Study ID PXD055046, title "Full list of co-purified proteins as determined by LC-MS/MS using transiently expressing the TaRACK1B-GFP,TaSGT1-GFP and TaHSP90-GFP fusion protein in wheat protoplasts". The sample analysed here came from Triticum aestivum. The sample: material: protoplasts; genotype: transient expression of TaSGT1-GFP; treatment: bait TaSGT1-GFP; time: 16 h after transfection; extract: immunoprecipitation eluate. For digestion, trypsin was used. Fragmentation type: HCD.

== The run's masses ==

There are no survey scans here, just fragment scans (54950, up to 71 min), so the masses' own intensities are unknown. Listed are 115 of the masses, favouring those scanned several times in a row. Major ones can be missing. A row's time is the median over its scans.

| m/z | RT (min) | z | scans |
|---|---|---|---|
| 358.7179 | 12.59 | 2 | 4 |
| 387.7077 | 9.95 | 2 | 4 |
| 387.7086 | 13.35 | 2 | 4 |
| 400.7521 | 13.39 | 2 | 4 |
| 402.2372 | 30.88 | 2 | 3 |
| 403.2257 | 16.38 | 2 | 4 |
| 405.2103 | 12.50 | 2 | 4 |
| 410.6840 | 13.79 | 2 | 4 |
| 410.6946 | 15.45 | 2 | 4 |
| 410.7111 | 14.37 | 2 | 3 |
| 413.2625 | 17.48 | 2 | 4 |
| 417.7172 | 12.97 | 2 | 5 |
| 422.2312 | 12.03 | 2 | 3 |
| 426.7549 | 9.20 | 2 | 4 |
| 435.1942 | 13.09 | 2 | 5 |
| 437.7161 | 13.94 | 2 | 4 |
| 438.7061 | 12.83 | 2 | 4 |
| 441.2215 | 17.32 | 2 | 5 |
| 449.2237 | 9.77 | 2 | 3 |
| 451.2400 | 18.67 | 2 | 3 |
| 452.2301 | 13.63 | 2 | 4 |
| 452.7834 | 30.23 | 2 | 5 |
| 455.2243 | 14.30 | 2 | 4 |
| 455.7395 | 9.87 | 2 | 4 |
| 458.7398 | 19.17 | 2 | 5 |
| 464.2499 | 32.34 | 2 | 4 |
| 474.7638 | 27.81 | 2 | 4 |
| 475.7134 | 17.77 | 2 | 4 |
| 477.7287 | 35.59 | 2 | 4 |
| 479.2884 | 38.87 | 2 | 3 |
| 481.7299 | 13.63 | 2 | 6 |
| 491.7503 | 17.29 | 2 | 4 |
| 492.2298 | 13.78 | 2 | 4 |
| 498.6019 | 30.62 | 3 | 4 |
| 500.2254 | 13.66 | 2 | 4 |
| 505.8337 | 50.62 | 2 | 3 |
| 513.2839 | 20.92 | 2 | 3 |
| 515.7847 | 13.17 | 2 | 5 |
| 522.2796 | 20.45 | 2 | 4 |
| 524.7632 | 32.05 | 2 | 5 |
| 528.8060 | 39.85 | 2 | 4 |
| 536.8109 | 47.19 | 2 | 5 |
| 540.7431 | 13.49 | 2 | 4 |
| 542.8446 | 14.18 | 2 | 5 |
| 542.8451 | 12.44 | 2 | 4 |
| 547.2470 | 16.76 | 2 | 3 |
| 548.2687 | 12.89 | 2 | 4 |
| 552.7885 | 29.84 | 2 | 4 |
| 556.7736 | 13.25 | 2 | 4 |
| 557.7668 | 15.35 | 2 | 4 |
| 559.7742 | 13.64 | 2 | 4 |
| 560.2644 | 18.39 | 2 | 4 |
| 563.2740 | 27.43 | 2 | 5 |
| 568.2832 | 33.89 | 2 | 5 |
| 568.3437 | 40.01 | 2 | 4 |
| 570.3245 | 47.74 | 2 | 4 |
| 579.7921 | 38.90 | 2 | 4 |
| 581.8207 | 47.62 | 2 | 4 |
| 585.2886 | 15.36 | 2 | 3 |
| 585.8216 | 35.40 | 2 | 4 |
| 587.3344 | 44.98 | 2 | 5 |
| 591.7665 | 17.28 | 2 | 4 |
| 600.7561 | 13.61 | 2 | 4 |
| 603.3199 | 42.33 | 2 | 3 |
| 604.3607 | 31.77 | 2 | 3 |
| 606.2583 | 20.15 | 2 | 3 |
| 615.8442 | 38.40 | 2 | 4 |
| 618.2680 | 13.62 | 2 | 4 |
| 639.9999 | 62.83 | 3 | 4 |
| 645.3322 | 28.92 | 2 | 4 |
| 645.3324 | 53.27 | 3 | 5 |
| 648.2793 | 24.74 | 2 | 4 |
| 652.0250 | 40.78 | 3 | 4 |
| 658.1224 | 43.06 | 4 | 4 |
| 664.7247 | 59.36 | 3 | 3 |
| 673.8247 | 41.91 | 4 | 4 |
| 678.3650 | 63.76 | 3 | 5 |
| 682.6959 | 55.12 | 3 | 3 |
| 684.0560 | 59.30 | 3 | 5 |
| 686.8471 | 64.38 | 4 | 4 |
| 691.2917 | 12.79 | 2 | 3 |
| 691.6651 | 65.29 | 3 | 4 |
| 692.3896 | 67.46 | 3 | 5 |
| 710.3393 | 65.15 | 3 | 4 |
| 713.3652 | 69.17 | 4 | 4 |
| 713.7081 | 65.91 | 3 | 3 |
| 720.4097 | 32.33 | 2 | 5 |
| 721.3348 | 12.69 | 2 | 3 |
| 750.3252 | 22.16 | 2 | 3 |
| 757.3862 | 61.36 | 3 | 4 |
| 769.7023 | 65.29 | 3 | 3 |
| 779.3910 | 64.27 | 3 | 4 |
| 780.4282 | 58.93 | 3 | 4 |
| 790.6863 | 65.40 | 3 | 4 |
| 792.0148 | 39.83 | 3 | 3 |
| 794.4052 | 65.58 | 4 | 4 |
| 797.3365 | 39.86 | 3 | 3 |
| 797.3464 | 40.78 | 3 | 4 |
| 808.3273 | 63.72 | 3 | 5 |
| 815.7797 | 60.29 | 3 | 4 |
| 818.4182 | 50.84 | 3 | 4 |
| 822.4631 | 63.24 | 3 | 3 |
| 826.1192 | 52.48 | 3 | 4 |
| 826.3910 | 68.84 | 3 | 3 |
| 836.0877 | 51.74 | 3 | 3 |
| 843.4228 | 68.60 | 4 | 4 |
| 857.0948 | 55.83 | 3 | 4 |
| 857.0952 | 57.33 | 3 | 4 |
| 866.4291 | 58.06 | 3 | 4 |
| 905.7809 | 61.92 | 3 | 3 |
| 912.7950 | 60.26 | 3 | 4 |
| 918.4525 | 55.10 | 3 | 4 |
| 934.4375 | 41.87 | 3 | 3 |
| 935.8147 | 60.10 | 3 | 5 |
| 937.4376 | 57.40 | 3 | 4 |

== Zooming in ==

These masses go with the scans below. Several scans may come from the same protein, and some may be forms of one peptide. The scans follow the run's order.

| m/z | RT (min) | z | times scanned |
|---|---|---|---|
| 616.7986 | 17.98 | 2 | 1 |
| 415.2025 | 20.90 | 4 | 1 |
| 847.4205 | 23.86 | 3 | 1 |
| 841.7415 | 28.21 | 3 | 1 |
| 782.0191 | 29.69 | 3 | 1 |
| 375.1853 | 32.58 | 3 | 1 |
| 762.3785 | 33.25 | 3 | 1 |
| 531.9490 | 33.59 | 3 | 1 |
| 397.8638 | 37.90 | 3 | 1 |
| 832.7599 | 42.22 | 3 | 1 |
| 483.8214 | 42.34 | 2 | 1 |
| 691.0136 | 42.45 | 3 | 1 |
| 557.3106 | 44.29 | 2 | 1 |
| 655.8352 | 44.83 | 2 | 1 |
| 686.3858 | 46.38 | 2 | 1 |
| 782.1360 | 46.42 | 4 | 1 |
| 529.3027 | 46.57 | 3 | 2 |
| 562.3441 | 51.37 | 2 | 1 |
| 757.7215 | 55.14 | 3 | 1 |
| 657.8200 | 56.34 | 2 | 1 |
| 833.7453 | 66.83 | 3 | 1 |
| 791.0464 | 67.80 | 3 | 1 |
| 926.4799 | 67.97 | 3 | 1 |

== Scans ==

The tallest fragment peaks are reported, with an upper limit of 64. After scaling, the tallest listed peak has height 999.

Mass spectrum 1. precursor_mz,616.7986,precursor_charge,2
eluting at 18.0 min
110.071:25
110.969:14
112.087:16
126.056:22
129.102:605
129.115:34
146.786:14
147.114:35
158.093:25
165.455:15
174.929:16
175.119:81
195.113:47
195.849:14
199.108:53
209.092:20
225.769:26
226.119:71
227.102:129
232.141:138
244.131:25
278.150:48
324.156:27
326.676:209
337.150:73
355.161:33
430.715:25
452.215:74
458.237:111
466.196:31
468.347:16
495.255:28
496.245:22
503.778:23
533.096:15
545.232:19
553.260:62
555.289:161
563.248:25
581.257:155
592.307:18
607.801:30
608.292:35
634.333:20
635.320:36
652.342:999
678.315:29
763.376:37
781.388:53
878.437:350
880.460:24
Fragment ions: Imm-R-NH3 112.087; Imm-R 129.115; y1-NH3 158.093; y1 175.119; int PP 195.113; int PE-CO 199.108; int PE-H2O 209.092; int PE 227.102; y2 232.141; int DK 244.131; y5++ 278.150; int PEP 324.156; y6++ 326.676; b3-H2O 337.150; b3 355.161; y8-H2O++ 430.715; b4 452.215; y4 458.237; y9-NH3++ 495.255; a5 553.260; y5 555.289; b5-H2O 563.248; b5 581.257; precursor-H2O++ 607.801; precursor-NH3++ 608.292; y6-H2O 634.333; y6-NH3 635.320; y6 652.342; b6 678.315; y7-H2O 763.376; y7 781.388; y8 878.437
Best hit: (pyro)-QDKPEPPPEGR, confident, 99%

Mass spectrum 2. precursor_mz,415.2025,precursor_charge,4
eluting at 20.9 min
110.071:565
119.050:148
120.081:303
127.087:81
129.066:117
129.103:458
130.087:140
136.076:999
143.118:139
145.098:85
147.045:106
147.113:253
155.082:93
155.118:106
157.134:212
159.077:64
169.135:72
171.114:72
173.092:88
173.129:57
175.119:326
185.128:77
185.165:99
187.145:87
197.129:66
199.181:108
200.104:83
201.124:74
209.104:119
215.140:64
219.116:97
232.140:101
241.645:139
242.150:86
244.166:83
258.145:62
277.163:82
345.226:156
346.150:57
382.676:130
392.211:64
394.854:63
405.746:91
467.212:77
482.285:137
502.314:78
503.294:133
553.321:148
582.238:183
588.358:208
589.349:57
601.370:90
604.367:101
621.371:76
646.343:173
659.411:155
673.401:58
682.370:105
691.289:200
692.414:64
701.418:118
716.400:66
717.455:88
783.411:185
Fragment ions: Imm-H 110.071; Imm-Y 136.076; y1 175.119; y2 232.140; y4++ 241.645; y5++ 277.163; y3 345.226; y7++ 392.211; y4 482.285; y5 553.321; y6 682.370; y7 783.411
Best hit: YGDHTSTITEAHIGR, confident, 99%

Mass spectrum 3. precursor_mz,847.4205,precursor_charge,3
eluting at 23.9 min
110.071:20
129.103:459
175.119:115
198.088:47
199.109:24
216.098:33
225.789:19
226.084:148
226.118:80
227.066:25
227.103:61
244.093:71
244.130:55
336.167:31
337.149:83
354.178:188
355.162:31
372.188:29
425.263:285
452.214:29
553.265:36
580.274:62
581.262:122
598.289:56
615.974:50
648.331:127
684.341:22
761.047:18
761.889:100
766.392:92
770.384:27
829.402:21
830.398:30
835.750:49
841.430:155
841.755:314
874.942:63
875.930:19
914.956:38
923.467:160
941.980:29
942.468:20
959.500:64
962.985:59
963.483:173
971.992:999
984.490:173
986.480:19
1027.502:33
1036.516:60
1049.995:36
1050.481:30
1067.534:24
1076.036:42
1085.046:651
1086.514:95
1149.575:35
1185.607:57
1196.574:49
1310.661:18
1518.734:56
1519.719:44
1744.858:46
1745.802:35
Fragment ions: Imm-H 110.071; y1 175.119; int PE-CO 199.109; a2 216.098; b2-H2O 226.084; b4-H2O++ 226.118; b2-NH3 227.066; int PE 227.103; b2 244.093; int DK 244.130; b3-H2O 354.178; b3-NH3 355.162; b3 372.188; y3 425.263; b4-NH3 452.214; b5-H2O 580.274; b5-NH3 581.262; b5 598.289; y6 684.341; y14++ 761.889; y21+++ 766.392; b14-NH3++ 770.384; precursor-H2O+++ 841.430; precursor-NH3+++ 841.755; y16++ 874.942; y17-NH3++ 914.956; y17++ 923.467; y18-H2O++ 962.985; y18-NH3++ 963.483; y18++ 971.992; y9 984.490; y19-H2O++ 1027.502; y19++ 1036.516; b20-NH3++ 1049.995; y20-H2O++ 1076.036; y20++ 1085.046; y11 1196.574
Best hit: QDKPEPPPEGRLPDATQGSDHLR, confident, 99%

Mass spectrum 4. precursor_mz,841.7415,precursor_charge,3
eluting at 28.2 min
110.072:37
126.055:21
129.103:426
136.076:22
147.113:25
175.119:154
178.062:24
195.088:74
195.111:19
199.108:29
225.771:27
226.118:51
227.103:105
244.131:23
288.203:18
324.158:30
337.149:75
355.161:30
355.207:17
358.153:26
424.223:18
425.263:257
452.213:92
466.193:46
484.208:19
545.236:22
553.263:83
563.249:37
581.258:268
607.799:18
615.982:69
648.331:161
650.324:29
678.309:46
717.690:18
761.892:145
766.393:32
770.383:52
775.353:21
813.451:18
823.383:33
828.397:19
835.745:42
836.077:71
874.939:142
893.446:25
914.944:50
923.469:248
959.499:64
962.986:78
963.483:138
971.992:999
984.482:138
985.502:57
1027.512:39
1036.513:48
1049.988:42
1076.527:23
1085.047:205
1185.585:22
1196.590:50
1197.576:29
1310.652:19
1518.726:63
Against scan 3, the neutral mass is about 17.04 Da lighter. Recurring here: that scan's y9, y14++, y16++, y17++, y18++, y19++, y20++ and y21+++. Shifted by that mass: that scan's b3 to 355.161, b5 to 581.258.
Fragment ions: Imm-H 110.072; y1 175.119; int PP 195.111; int PE-CO 199.108; int PE 227.103; int DK 244.131; y2 288.203; int PEP 324.158; b3-H2O 337.149; b3 355.161; a4 424.223; y3 425.263; b4 452.213; a5 553.263; b5-H2O 563.249; b5 581.258; b11++ 607.799; b6 678.309; y14++ 761.892; y21+++ 766.393; b14++ 770.383; b7 775.353; precursor-H2O+++ 835.745; precursor-NH3+++ 836.077; y16++ 874.939; y17-NH3++ 914.944; y17++ 923.469; y18-H2O++ 962.986; y18-NH3++ 963.483; y18++ 971.992; y9 984.482; y19-H2O++ 1027.512; y19++ 1036.513; b20++ 1049.988; y20-NH3++ 1076.527; y20++ 1085.047; b12-NH3 1310.652
Best hit: (pyro)-QDKPEPPPEGRLPDATQGSDHLR, confident, 99%

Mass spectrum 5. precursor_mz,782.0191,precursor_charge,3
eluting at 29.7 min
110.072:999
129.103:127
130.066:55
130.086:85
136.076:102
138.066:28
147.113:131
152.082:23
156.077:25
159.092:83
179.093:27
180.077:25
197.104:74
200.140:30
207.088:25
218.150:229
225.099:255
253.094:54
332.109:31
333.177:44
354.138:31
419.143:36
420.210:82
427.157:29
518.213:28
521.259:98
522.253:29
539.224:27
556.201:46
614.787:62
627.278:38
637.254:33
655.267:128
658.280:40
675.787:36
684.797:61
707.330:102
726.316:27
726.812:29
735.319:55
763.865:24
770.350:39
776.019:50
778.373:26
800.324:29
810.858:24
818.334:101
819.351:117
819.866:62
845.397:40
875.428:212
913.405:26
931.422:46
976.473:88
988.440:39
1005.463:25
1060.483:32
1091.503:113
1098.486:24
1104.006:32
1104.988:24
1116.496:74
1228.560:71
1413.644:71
Fragment ions: Imm-H 110.072; y1-H2O 129.103; y1-NH3 130.086; Imm-Y 136.076; y1 147.113; Imm-W 159.092; a2 197.104; y2-H2O 200.140; b2-H2O 207.088; y2 218.150; b2 225.099; int HD 253.094; int SDE 332.109; y3 333.177; int HDT 354.138; int SSDE 419.143; y4 420.210; b4 427.157; y5 521.259; b5 556.201; y11++ 614.787; b11++ 627.278; b6-H2O 637.254; b6 655.267; int PAWTSD 658.280; b12-H2O++ 675.787; b12++ 684.797; y6 707.330; b13-H2O++ 726.316; b13-NH3++ 726.812; b13++ 735.319; y14++ 763.865; precursor-H2O+++ 776.019; y7 778.373; b7-H2O 800.324; b15-NH3++ 810.858; b7 818.334; y15++ 845.397; y8 875.428; b8-H2O 913.405; b8 931.422; y9 976.473; b9 988.440; y19++ 1060.483; y10 1091.503; b10-H2O 1098.486; y20++ 1104.006; b10 1116.496; y11 1228.560; y13 1413.644
Best hit: HSSDEVYLGQHDTPAWTSDAK, confident, 99%

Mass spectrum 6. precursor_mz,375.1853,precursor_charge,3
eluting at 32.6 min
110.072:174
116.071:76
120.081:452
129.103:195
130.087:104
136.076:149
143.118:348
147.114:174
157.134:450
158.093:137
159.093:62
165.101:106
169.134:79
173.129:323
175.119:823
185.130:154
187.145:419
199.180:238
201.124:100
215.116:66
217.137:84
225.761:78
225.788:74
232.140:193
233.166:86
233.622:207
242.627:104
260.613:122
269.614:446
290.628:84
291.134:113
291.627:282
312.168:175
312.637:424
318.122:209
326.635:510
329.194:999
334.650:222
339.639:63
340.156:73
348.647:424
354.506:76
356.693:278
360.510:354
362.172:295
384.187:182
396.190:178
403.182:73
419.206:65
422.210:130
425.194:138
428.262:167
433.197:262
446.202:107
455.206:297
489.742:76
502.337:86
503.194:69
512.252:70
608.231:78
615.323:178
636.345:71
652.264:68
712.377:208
Fragment ions: y1-NH3 158.093; y3++ 165.101; y1 175.119; a2 187.145; y2-NH3 215.116; y2 232.140; y3-NH3 312.168; y3 329.194; y4 428.262; y8-H2O++ 446.202; y8++ 455.206
Best hit: TITLDNVPGR + a calcium ion in place of two protons (+37.947 Da) (site open), fairly confident, 90%

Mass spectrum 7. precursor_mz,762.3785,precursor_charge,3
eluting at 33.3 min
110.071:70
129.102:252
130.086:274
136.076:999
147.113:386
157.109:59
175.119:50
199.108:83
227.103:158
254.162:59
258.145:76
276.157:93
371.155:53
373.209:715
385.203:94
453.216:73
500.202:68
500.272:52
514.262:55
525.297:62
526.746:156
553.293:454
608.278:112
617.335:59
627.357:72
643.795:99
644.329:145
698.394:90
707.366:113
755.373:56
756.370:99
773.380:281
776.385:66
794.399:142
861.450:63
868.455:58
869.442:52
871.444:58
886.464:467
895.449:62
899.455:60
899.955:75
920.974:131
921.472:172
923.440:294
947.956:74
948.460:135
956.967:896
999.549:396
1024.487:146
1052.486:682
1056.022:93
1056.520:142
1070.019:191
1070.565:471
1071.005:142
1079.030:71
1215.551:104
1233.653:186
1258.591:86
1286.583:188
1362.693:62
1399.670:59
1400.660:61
Fragment ions: y1-H2O 129.102; y1-NH3 130.086; Imm-Y 136.076; y1 147.113; int PE-CO 199.108; int PE 227.103; b2 254.162; y2-H2O 258.145; y2 276.157; int PGSE 371.155; y3 373.209; b3 385.203; b9-H2O++ 453.216; int PGSEE 500.202; int LERD 514.262; a5 525.297; b10++ 526.746; b5 553.293; b11++ 608.278; y10++ 617.335; b12++ 643.795; b7 707.366; y6-H2O 755.373; y6 773.380; b8-H2O 776.385; b8 794.399; y7-H2O 868.455; y7-NH3 869.442; y7 886.464; a9 895.449; b16++ 899.455; b16++ isotope 899.955; b9 923.440; b17-H2O++ 947.956; b17-NH3++ 948.460; b17++ 956.967; y8 999.549; a10 1024.487; b10 1052.486; b19++ 1070.019; b11 1215.551; y10 1233.653; a12 1258.591; b12 1286.583; y11 1362.693; b13 1399.670
Best hit: RPMPAPGSEEYALLERDPEK, confident, 99%

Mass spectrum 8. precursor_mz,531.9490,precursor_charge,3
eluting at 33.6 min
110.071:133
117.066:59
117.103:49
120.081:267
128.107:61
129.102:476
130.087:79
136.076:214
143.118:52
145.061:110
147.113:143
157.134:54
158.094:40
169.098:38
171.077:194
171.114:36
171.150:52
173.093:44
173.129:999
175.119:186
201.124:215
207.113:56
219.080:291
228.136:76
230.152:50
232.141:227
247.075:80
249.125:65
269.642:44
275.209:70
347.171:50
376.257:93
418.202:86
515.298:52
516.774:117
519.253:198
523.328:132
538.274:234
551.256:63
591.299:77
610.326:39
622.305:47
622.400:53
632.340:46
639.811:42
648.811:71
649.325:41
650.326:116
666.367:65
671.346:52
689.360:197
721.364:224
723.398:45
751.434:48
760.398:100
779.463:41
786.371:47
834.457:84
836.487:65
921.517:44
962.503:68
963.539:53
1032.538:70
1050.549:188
Fragment ions: Imm-H 110.071; a2 143.118; y1-NH3 158.094; b2 171.114; y1 175.119; int AGV 228.136; y2 232.141; y3 347.171; y4 418.202; y5 519.253; b6 551.256; y6 632.340; b7 650.326; y7-H2O 671.346; y7 689.360; b8 721.364; y8 760.398; b9 834.457; b11 962.503
Best hit: VADHAGVALAGLTADGR, confident, 99%

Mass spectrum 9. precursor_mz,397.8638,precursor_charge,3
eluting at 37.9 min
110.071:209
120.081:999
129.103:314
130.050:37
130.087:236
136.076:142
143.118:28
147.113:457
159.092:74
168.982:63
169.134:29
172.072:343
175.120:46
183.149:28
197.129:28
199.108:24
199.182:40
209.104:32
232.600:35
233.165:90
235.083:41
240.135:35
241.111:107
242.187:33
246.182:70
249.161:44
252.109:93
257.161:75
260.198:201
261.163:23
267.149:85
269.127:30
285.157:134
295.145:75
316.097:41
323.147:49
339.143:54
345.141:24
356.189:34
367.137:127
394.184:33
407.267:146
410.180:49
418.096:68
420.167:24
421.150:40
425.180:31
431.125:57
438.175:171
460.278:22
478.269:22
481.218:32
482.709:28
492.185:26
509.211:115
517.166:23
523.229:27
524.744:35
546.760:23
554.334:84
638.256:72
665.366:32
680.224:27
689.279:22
Fragment ions: Imm-H 110.071; Imm-F 120.081; y1-H2O 129.103; y1-NH3 130.087; y1 147.113; int HA 209.104; y2-H2O 242.187; int NH 252.109; y2 260.198; int FF-CO 267.149; int FF 295.145; int NHA 323.147; a3 339.143; b3 367.137; int NHAA 394.184; y3 407.267; a4 410.180; b4-H2O 420.167; b4-NH3 421.150; b4 438.175; a5 481.218; b5-NH3 492.185; b5 509.211; y4 554.334; b6 638.256; y5-H2O 665.366
Best hit: N(deam)NHAAEFFLK, tentative, 50% / NN(deam)HAAEFFLK, tentative, 45%

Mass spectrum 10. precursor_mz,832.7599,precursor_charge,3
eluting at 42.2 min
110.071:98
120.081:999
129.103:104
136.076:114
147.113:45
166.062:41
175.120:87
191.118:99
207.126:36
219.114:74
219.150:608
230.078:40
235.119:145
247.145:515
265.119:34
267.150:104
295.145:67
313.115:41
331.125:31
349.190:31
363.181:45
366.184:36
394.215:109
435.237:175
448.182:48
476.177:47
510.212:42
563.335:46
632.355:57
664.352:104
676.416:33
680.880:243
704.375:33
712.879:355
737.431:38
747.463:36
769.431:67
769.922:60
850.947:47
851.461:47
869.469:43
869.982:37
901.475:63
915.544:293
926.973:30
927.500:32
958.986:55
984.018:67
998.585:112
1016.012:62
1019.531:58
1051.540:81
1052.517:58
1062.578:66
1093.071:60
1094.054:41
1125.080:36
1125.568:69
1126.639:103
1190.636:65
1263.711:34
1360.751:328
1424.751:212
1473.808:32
Fragment ions: Imm-H 110.071; Imm-F 120.081; Imm-Y 136.076; y1 175.120; int FA-CO 191.118; int PH-CO 207.126; int FA 219.114; a2 219.150; int ND 230.078; int PH 235.119; b2 247.145; int TY 265.119; int FF-CO 267.150; int FF 295.145; int NDT-H2O 313.115; int NDT 331.125; int PHQ 363.181; int FFA 366.184; b3 394.215; y3 435.237; int FAND 448.182; int PHQM(ox) 510.212; y4 563.335; y11-CH4SO++ 632.355; y11++ 664.352; y5 676.416; y12-CH4SO++ 680.880; y12++ 712.879; y14++ 850.947; y15++ 901.475; y8 915.544; y16++ 958.986; y17-CH4SO++ 984.018; y9-CH4SO 998.585; y17++ 1016.012; y18-CH4SO++ 1019.531; y18++ 1051.540; y9 1062.578; y10-CH4SO 1126.639; y10 1190.636; y12-CH4SO 1360.751; y12 1424.751
Best hit: VFFANDTYLPHQM(ox)PAALKPYR with an M+1 precursor, confident, 99%

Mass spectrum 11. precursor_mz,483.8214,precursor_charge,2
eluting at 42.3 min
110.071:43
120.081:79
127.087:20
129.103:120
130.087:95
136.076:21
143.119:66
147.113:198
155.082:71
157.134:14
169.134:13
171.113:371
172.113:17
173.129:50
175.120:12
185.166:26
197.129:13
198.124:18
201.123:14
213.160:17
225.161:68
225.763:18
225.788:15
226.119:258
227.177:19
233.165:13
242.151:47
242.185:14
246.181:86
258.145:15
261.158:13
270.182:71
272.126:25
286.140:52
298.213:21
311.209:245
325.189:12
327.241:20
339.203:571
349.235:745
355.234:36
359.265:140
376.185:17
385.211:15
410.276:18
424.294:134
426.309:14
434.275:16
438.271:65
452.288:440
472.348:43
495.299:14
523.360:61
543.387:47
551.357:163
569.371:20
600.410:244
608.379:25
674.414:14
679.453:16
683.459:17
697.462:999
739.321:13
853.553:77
Fragment ions: int PG-CO 127.087; y1-H2O 129.103; y1-NH3 130.087; a2 143.119; y1 147.113; int PG 155.082; int VP-CO 169.134; b2 171.113; int IV-CO 185.166; int VP 197.129; int IV 213.160; int PGA 226.119; int II 227.177; int GAI 242.151; a3 242.185; y2 246.181; b3 270.182; int AII 298.213; int VPGA 325.189; int PGAI 339.203; y7++ 349.235; int GAII 355.234; y3 359.265; int PGAII 452.288; y4 472.348; y5 543.387; int PGAIIV 551.357; y6 600.410; b7 608.379; y7 697.462; y9 853.553
Best hit: LGVPGAIIVK, confident, 99%

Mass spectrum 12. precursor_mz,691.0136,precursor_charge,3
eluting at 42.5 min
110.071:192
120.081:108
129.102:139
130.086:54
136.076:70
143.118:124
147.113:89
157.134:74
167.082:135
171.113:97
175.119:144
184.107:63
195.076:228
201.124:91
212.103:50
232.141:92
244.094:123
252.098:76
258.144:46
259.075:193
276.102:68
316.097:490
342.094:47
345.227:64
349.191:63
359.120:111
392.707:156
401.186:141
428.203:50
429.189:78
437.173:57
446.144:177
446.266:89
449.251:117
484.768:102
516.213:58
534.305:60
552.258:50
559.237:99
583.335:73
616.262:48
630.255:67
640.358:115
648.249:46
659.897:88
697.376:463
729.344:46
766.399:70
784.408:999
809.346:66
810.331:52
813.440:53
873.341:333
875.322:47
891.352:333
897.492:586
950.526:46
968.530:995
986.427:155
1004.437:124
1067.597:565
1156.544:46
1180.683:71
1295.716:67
Fragment ions: Imm-H 110.071; int GL-CO 143.118; int GL 171.113; y1 175.119; int LS 201.124; b2-CH4SO 212.103; y2 232.141; int DQ 244.094; int GLS 258.144; b2-NH3 259.075; b2 276.102; b3-NH3 316.097; y3 345.227; y7++ 349.191; int DQD 359.120; y8++ 392.707; y9++ 449.251; y10++ 484.768; b5-NH3 516.213; y11++ 534.305; y5 583.335; b6-H2O 630.255; y6 640.358; y7 697.376; y8-H2O 766.399; y8 784.408; b8-H2O 873.341; b8 891.352; y9 897.492; y10-H2O 950.526; y10 968.530; b9-H2O 986.427; b9 1004.437; y11 1067.597; y12 1180.683; y13 1295.716
Best hit: QM(ox)GLSDQDIVALSGGHTLGR, confident, 99%

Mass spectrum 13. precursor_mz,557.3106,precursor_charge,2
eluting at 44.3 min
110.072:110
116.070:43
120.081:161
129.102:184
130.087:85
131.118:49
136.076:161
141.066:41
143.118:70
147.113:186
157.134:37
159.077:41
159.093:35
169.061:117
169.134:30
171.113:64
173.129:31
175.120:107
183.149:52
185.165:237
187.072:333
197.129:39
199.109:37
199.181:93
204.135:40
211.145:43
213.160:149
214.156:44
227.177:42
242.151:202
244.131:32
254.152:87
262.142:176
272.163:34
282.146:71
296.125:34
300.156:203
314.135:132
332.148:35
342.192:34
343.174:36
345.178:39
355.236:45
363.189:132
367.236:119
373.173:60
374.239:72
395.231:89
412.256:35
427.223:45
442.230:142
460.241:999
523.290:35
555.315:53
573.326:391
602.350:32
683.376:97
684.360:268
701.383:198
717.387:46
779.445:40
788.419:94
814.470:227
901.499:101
Fragment ions: y1-H2O 129.102; y1-NH3 130.087; int GL-CO 143.118; y1 147.113; a2 159.077; b2-H2O 169.061; int GL 171.113; int LP-CO 183.149; b2 187.072; int PT 199.109; int LL-CO 199.181; int LP 211.145; int LQ-CO 214.156; int LL 227.177; int LQ 242.151; y2-H2O 244.131; y2 262.142; a3 272.163; b3-H2O 282.146; int PTD-H2O 296.125; b3 300.156; int PTD 314.135; y6-H2O++ 342.192; y3-H2O 345.178; int LLQ 355.236; y3 363.189; b4-H2O 395.231; int GLLQ 412.256; int LPTD 427.223; y4-H2O 442.230; y4 460.241; b5-H2O 523.290; y5-H2O 555.315; y5 573.326; y6-H2O 683.376; y6-NH3 684.360; y6 701.383; y7 814.470
Best hit: EGLLQLPTDK, confident, 99%

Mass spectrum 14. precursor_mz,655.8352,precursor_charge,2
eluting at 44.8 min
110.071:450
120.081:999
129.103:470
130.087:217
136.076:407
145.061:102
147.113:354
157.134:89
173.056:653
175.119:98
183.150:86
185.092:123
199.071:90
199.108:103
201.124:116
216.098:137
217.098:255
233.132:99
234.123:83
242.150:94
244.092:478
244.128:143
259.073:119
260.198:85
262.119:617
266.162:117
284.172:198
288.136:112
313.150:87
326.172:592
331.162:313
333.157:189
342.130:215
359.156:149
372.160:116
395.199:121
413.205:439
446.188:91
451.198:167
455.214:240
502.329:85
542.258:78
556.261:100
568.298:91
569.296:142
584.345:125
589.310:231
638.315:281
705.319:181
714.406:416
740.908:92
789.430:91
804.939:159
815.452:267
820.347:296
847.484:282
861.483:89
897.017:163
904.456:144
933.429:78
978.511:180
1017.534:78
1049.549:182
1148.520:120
Fragment ions: Imm-F 120.081; y1-H2O 129.103; y1-NH3 130.087; Imm-Y 136.076; y1 147.113; a2 234.123; y2 260.198; b2 262.119; b3 333.157; int PDE 342.130; int PDEL 455.214; y4 502.329; int PDELI 568.298; y6 714.406; y7 815.452; y8 978.511; y9 1049.549
Best hit: FNAYTPDELIK, confident, 99%
Probable second peptide in the scan: DGALQM(ox)LATNIDYEEHK, 3+, precursor 655.31. Ions: b2 173.056; b3 244.092; y2 284.172; y4 542.258; y5 705.319; y6 820.347; y7 933.429; y9 1148.520

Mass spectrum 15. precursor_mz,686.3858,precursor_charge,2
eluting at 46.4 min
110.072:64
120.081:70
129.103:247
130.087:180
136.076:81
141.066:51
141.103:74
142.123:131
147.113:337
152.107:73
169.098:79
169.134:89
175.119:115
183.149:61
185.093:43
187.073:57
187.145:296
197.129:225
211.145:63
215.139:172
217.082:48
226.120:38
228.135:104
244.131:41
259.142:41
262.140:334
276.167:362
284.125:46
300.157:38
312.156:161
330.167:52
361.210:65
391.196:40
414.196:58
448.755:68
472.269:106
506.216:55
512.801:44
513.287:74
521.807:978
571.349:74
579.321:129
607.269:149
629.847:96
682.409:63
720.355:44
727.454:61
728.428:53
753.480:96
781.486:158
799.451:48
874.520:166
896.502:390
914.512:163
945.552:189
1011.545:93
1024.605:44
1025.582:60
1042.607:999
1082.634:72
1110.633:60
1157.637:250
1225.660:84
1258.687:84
Fragment ions: Imm-F 120.081; y1-H2O 129.103; y1-NH3 130.087; int PA-CO 141.103; y1 147.113; int PA 169.098; int PL-CO 183.149; a2 187.145; b2-H2O 197.129; int PL 211.145; b2 215.139; int TD 217.082; y2-H2O 244.131; y2 262.140; int DPA 284.125; b3-H2O 312.156; b3 330.167; y3 361.210; int PAFR 472.269; y9-H2O++ 512.801; y9++ 521.807; y5 571.349; y10++ 579.321; y11++ 629.847; int PAFRPL 682.409; y6 727.454; y7 874.520; y8 945.552; y9-H2O 1024.605; y9-NH3 1025.582; y9 1042.607; a10 1082.634; b10 1110.633; y10 1157.637; b11 1225.660; y11 1258.687
Best hit: LTDPAFRPLVDK, confident, 99%

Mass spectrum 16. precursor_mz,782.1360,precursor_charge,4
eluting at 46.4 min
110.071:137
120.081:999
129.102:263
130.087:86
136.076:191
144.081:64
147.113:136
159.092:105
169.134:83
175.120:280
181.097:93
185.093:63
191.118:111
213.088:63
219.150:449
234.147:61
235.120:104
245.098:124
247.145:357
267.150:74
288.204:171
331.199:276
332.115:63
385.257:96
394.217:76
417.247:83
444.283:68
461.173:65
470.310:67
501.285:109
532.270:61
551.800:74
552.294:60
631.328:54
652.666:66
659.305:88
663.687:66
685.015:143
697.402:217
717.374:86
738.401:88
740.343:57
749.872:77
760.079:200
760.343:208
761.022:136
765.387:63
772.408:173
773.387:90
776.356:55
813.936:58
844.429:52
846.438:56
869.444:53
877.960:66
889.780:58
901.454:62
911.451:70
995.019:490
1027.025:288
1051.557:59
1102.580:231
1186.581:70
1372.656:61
Fragment ions: Imm-H 110.071; Imm-F 120.081; Imm-Y 136.076; y1 175.120; a2 219.150; int PH 235.120; int M(ox)P 245.098; b2 247.145; y2 288.204; b3 394.217; y3 417.247; y4 532.270; y16+++ 652.666; y17+++ 685.015; y15-NH3++ 901.454; y17-CH4SO++ 995.019; y17++ 1027.025
Best hit: VFFAN(deam)DTYLPHQM(ox)PAALKPYRDDELR with an M+1 precursor, leaning, 70% / VFFANDTYLPHQM(ox)PAALKPYRDDELR with an M+2 precursor, doubtful, 15% / something else, doubtful, 15%

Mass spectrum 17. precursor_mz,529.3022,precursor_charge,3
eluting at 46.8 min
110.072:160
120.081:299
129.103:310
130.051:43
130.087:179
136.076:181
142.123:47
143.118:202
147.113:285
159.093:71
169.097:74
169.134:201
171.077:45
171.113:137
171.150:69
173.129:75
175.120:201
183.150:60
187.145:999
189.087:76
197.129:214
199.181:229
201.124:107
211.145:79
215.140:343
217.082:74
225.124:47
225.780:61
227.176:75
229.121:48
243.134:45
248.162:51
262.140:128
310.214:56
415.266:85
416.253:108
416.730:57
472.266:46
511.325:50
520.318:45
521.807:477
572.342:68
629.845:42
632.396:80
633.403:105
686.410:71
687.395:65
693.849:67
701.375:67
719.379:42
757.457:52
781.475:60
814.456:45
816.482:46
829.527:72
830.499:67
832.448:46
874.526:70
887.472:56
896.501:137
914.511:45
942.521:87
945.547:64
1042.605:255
Against scan 15, the neutral mass is about 214.13 Da heavier. The peaks in common include that scan's y1, y2, y8, y9, y9++ and y11++.
Fragment ions: Imm-F 120.081; y1-H2O 129.103; y1-NH3 130.087; y1 147.113; int PA 169.097; int PL-CO 183.150; a2 187.145; int TD-CO 189.087; b2-H2O 197.129; int LL-CO 199.181; int PL 211.145; b2 215.140; int TD 217.082; int LL 227.176; y2 262.140; b3-H2O 310.214; int PAFR 472.266; y9++ 521.807; y11++ 629.845; y8 945.547; y9 1042.605
Best hit: TLLTDPAFRPLVDK, confident, 99%

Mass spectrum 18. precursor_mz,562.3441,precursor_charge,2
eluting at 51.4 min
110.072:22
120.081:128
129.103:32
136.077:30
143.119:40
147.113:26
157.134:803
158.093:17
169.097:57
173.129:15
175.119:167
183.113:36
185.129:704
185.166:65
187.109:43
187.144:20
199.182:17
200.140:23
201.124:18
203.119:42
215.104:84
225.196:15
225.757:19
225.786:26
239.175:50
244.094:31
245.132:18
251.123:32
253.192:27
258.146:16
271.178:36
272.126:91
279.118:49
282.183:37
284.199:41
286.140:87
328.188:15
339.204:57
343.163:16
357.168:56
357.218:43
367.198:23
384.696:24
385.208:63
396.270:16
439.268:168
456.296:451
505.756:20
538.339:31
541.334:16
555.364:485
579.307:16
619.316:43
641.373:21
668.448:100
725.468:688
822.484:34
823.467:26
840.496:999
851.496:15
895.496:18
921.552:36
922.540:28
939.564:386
Fragment ions: a2 157.134; y1-NH3 158.093; int PA 169.097; y1 175.119; b2 185.129; int VD-CO 187.109; int VD 215.104; y2-NH3 271.178; int VDG 272.126; int PAI 282.183; b3 284.199; int DGI 286.140; int LVD 328.188; int LVDG 385.208; y4-NH3 439.268; y4 456.296; y5-NH3 538.339; y5 555.364; y6 668.448; y7 725.468; y8-H2O 822.484; y8-NH3 823.467; y8 840.496; y9-H2O 921.552; y9-NH3 922.540; y9 939.564
Best hit: ALVDGIVPAIR, confident, 99%

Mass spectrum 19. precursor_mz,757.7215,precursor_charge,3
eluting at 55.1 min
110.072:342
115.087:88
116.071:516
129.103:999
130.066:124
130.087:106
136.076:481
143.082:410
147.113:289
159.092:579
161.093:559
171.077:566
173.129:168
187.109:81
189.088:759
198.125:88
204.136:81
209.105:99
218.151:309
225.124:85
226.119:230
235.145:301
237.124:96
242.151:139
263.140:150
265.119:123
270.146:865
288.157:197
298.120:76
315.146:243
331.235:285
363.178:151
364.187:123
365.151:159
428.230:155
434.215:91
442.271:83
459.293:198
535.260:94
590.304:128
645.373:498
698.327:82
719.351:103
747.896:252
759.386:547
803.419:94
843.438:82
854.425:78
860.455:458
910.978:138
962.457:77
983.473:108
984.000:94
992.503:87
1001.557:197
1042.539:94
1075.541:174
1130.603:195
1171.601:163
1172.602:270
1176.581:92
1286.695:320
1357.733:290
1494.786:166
Fragment ions: Imm-H 110.072; y1-H2O 129.103; y1-NH3 130.087; Imm-Y 136.076; y1 147.113; Imm-W 159.092; a2 161.093; b2-H2O 171.077; b2 189.088; int PQ-CO 198.125; int HA 209.105; y2 218.151; int PQ 226.119; int VY-CO 235.145; int YT-CO 237.124; int QL 242.151; int VY 263.140; int YT 265.119; b3-H2O 270.146; b3 288.157; int WQ 315.146; y3 331.235; int PQH 363.178; int TVY 364.187; int IWQ 428.230; int PQHA 434.215; y4-NH3 442.271; y4 459.293; int PQHAGV 590.304; y5 645.373; y13++ 747.896; y14-NH3++ 803.419; y15++ 860.455; y16++ 910.978; b17-NH3++ 962.457; y17-NH3++ 984.000; y17++ 992.503; y8 1001.557; y9 1130.603; y11 1286.695; y12 1357.733; y13 1494.786
Best hit: STVYTPQHAGVEGWIWQLAK, confident, 99%

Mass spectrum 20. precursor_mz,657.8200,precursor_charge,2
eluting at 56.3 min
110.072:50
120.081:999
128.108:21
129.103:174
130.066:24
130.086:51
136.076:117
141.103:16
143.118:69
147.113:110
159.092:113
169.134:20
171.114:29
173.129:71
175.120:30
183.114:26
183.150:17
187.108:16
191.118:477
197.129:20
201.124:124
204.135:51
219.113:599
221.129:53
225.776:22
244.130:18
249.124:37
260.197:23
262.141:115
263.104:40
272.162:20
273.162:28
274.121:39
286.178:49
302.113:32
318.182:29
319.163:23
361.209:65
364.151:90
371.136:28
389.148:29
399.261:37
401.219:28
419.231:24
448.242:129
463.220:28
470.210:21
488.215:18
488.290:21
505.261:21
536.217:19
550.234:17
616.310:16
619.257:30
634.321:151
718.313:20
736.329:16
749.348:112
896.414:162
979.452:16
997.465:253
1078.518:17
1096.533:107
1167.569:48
Fragment ions: Imm-F 120.081; y1-H2O 129.103; y1-NH3 130.086; int AV-CO 143.118; y1 147.113; Imm-W 159.092; int AV 171.114; int VT-CO 173.129; int VT-H2O 183.114; int SV 187.108; a2 191.118; int VT 201.124; b2 219.113; int TF-CO 221.129; y2-H2O 244.130; int TF 249.124; y2 262.141; int FD 263.104; int AVT 272.162; int WS 274.121; int DW 302.113; b3 318.182; y3 361.209; int TFD 364.151; int DWS-H2O 371.136; int DWS 389.148; b4-H2O 401.219; b4 419.231; y4 448.242; int VTFD 463.220; int DWSV 488.215; int FDWS 536.217; int TFDW 550.234; y5-H2O 616.310; y5 634.321; y6 749.348; y7 896.414; y8-H2O 979.452; y8 997.465; y9-H2O 1078.518; y9 1096.533; y10 1167.569
Best hit: FAVTFDWSVDK, confident, 99%

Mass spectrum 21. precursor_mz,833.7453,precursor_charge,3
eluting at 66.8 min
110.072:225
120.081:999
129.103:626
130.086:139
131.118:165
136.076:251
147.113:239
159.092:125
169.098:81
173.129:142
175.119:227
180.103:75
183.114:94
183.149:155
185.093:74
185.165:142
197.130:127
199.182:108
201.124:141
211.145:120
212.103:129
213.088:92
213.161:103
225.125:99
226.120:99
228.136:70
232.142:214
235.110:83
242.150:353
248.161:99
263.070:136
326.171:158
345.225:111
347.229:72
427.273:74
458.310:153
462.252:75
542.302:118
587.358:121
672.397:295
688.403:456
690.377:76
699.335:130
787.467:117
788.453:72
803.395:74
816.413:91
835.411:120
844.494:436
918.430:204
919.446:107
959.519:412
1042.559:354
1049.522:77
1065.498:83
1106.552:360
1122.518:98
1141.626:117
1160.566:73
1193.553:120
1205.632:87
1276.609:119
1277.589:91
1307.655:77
Fragment ions: Imm-F 120.081; int TV-CO 173.129; y1 175.119; int TV-H2O 183.114; int TV 201.124; b2-NH3 226.120; y2 232.142; int M(ox)D 263.070; y3 345.225; b4 427.273; y4 458.310; b5 542.302; y5 587.358; y6 688.403; y7 787.467; b7 803.395; y8 844.494; b8 918.430; y9 959.519; y10-CH4SO 1042.559; b9 1065.498; y10 1106.552; b10 1122.518; y11-CH4SO 1141.626; b11 1193.553; y11 1205.632; b12-H2O 1276.609; b12-NH3 1277.589
Best hit: KNALDFNDFGATVM(ox)DGVTELLGR, confident, 99%

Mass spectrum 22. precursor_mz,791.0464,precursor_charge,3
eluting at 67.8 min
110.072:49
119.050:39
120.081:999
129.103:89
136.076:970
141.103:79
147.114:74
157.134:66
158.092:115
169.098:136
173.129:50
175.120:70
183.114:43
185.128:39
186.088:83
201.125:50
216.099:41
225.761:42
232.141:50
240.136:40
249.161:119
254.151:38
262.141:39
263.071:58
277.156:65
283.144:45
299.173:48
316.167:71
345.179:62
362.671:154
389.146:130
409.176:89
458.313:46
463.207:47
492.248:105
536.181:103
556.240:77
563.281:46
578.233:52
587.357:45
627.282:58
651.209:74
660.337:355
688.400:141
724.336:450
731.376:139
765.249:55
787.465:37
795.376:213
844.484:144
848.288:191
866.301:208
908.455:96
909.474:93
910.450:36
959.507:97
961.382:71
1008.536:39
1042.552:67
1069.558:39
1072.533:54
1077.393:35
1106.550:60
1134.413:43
Compared with scan 21, this peptide measures about 128.10 Da lighter. Recurring here: that scan's y2, y4, y5, y6, y7, y8, y9 and y10. Shifted by that mass: scan 21's b4 to 299.173 (b3 here).
Fragment ions: Imm-F 120.081; a2 158.092; y1 175.120; b2 186.088; y2 232.141; b3 299.173; y4 458.313; y5 587.357; y6 688.400; y7 787.465; y8 844.484; y9 959.507; y10-CH4SO 1042.552; y10 1106.550
Best hit: NALDFNDFGATVM(ox)DGVTELLGR, confident, 99%

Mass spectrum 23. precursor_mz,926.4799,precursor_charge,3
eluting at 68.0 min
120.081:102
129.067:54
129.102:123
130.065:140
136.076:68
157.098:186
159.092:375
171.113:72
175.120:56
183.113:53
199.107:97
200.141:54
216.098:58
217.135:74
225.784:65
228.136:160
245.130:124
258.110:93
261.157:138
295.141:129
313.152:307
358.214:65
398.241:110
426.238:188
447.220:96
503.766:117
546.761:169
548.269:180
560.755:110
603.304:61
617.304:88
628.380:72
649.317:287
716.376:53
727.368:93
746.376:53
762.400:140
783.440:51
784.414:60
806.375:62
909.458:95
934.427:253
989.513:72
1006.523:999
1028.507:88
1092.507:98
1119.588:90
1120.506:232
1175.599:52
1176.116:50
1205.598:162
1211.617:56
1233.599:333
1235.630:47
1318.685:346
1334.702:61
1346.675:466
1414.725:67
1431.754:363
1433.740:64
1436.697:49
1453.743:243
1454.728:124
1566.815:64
Fragment ions: Imm-F 120.081; int GA 129.067; a2 129.102; b2 157.098; Imm-W 159.092; int PT-CO 171.113; int PT 199.107; a3 200.141; int TN 216.098; int PF-CO 217.135; b3 228.136; int PF 245.130; int GAE 258.110; y2 261.157; int PTN-H2O 295.141; int PTN 313.152; int LPF 358.214; int LPTN 426.238; y4 447.220; y9++ 503.766; y5 548.269; y6 649.317; y13++ 716.376; y7 762.400; b8 806.375; y8 909.458; b9 934.427; y9 1006.523; a10 1092.507; b10 1120.506; y20++ 1175.599; a11 1205.598; b11 1233.599; a12 1318.685; y12 1334.702; b12 1346.675; y13-NH3 1414.725; y13 1431.754
Best hit: VGAEANLEQWLLPTNLPFITTGENK with a sodium ion in place of a proton (+21.982 Da) (unlocalised), fairly confident, 90%

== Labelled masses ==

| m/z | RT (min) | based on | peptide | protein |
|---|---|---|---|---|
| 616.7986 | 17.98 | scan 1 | (pyro)-QDKPEPPPEGR | L-ascorbate peroxidase (A0A3B6D6J5) |
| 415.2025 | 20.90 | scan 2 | YGDHTSTITEAHIGR | a variant or close relative of Lipoxygenase (A0A9R1KNS5) |
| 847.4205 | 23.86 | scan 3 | QDKPEPPPEGRLPDATQGSDHLR | L-ascorbate peroxidase (A0A3B6D6J5) |
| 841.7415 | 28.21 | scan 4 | (pyro)-QDKPEPPPEGRLPDATQGSDHLR | L-ascorbate peroxidase (A0A3B6D6J5) |
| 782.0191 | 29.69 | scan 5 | HSSDEVYLGQHDTPAWTSDAK | a variant or close relative of Lipoxygenase (A0A9R1KNS5) |
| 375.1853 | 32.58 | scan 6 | TITLDNVPGR, carrying a calcium ion in place of two protons (+37.947 Da) at an undetermined site | Lipoxygenase (A0A9R1KNS5) |
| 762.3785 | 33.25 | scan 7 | RPMPAPGSEEYALLERDPEK | a variant or close relative of Lipoxygenase (A0A9R1KNS5) |
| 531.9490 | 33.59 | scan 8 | VADHAGVALAGLTADGR | Proteasome subunit alpha type (A0A3B6PG72) |
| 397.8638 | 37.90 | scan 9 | N(deam)NHAAEFFLK (site uncertain) | Lipoxygenase (A0A9R1KNS5) |
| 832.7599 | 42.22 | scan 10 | VFFANDTYLPHQM(ox)PAALKPYR with an M+1 precursor | Lipoxygenase (A0A9R1KNS5) |
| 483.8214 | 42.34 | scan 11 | LGVPGAIIVK | Lipoxygenase (A0A9R1KNS5) |
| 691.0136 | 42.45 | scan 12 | QM(ox)GLSDQDIVALSGGHTLGR | L-ascorbate peroxidase (A0A3B6D6J5) |
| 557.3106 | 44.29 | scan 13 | EGLLQLPTDK | L-ascorbate peroxidase (A0A3B6D6J5) |
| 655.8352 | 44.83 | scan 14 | FNAYTPDELIK | Proteasome subunit alpha type (A0A3B6PG72) |
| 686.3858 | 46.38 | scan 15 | LTDPAFRPLVDK | L-ascorbate peroxidase (A0A3B6D6J5) |
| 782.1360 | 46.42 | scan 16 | VFFAN(deam)DTYLPHQM(ox)PAALKPYRDDELR with an M+1 precursor (uncertain) | Lipoxygenase (A0A9R1KNS5) |
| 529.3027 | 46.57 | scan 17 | TLLTDPAFRPLVDK | L-ascorbate peroxidase (A0A3B6D6J5) |
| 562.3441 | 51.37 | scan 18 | ALVDGIVPAIR | a variant or close relative of Lipoxygenase (A0A9R1KNS5) |
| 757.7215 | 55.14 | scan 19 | STVYTPQHAGVEGWIWQLAK | a variant or close relative of Lipoxygenase (A0A9R1KNS5) |
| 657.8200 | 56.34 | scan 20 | FAVTFDWSVDK | Lipoxygenase (A0A9R1KNS5) |
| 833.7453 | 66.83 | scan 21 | KNALDFNDFGATVM(ox)DGVTELLGR | Lipoxygenase (A0A9R1KNS5) |
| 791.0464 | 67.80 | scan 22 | NALDFNDFGATVM(ox)DGVTELLGR | Lipoxygenase (A0A9R1KNS5) |
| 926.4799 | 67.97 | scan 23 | VGAEANLEQWLLPTNLPFITTGENK and a sodium ion in place of a proton (+21.982 Da), position not fixed by the fragments | Lipoxygenase (A0A9R1KNS5) |

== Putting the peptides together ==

- Scans 1, 3, 4, 12, 13, 15 and 17: 6 peptides of L-ascorbate peroxidase (LOC123051366, A0A3B6D6J5). These scans cover residues 121-143, 149-168 and 201-224 of its 256 residues.
- Scans 2, 5, 6, 7, 9, 10, 11, 16, 18, 19, 20, 21, 22 and 23: 14 peptides of Lipoxygenase (CFC21_067570, A0A9R1KNS5) or of its close relatives.
- Scans 8 and 14: 2 peptides of Proteasome subunit alpha type (LOC123136109, A0A3B6PG72). These scans cover residues 66-82 and 179-189 of its 289 residues.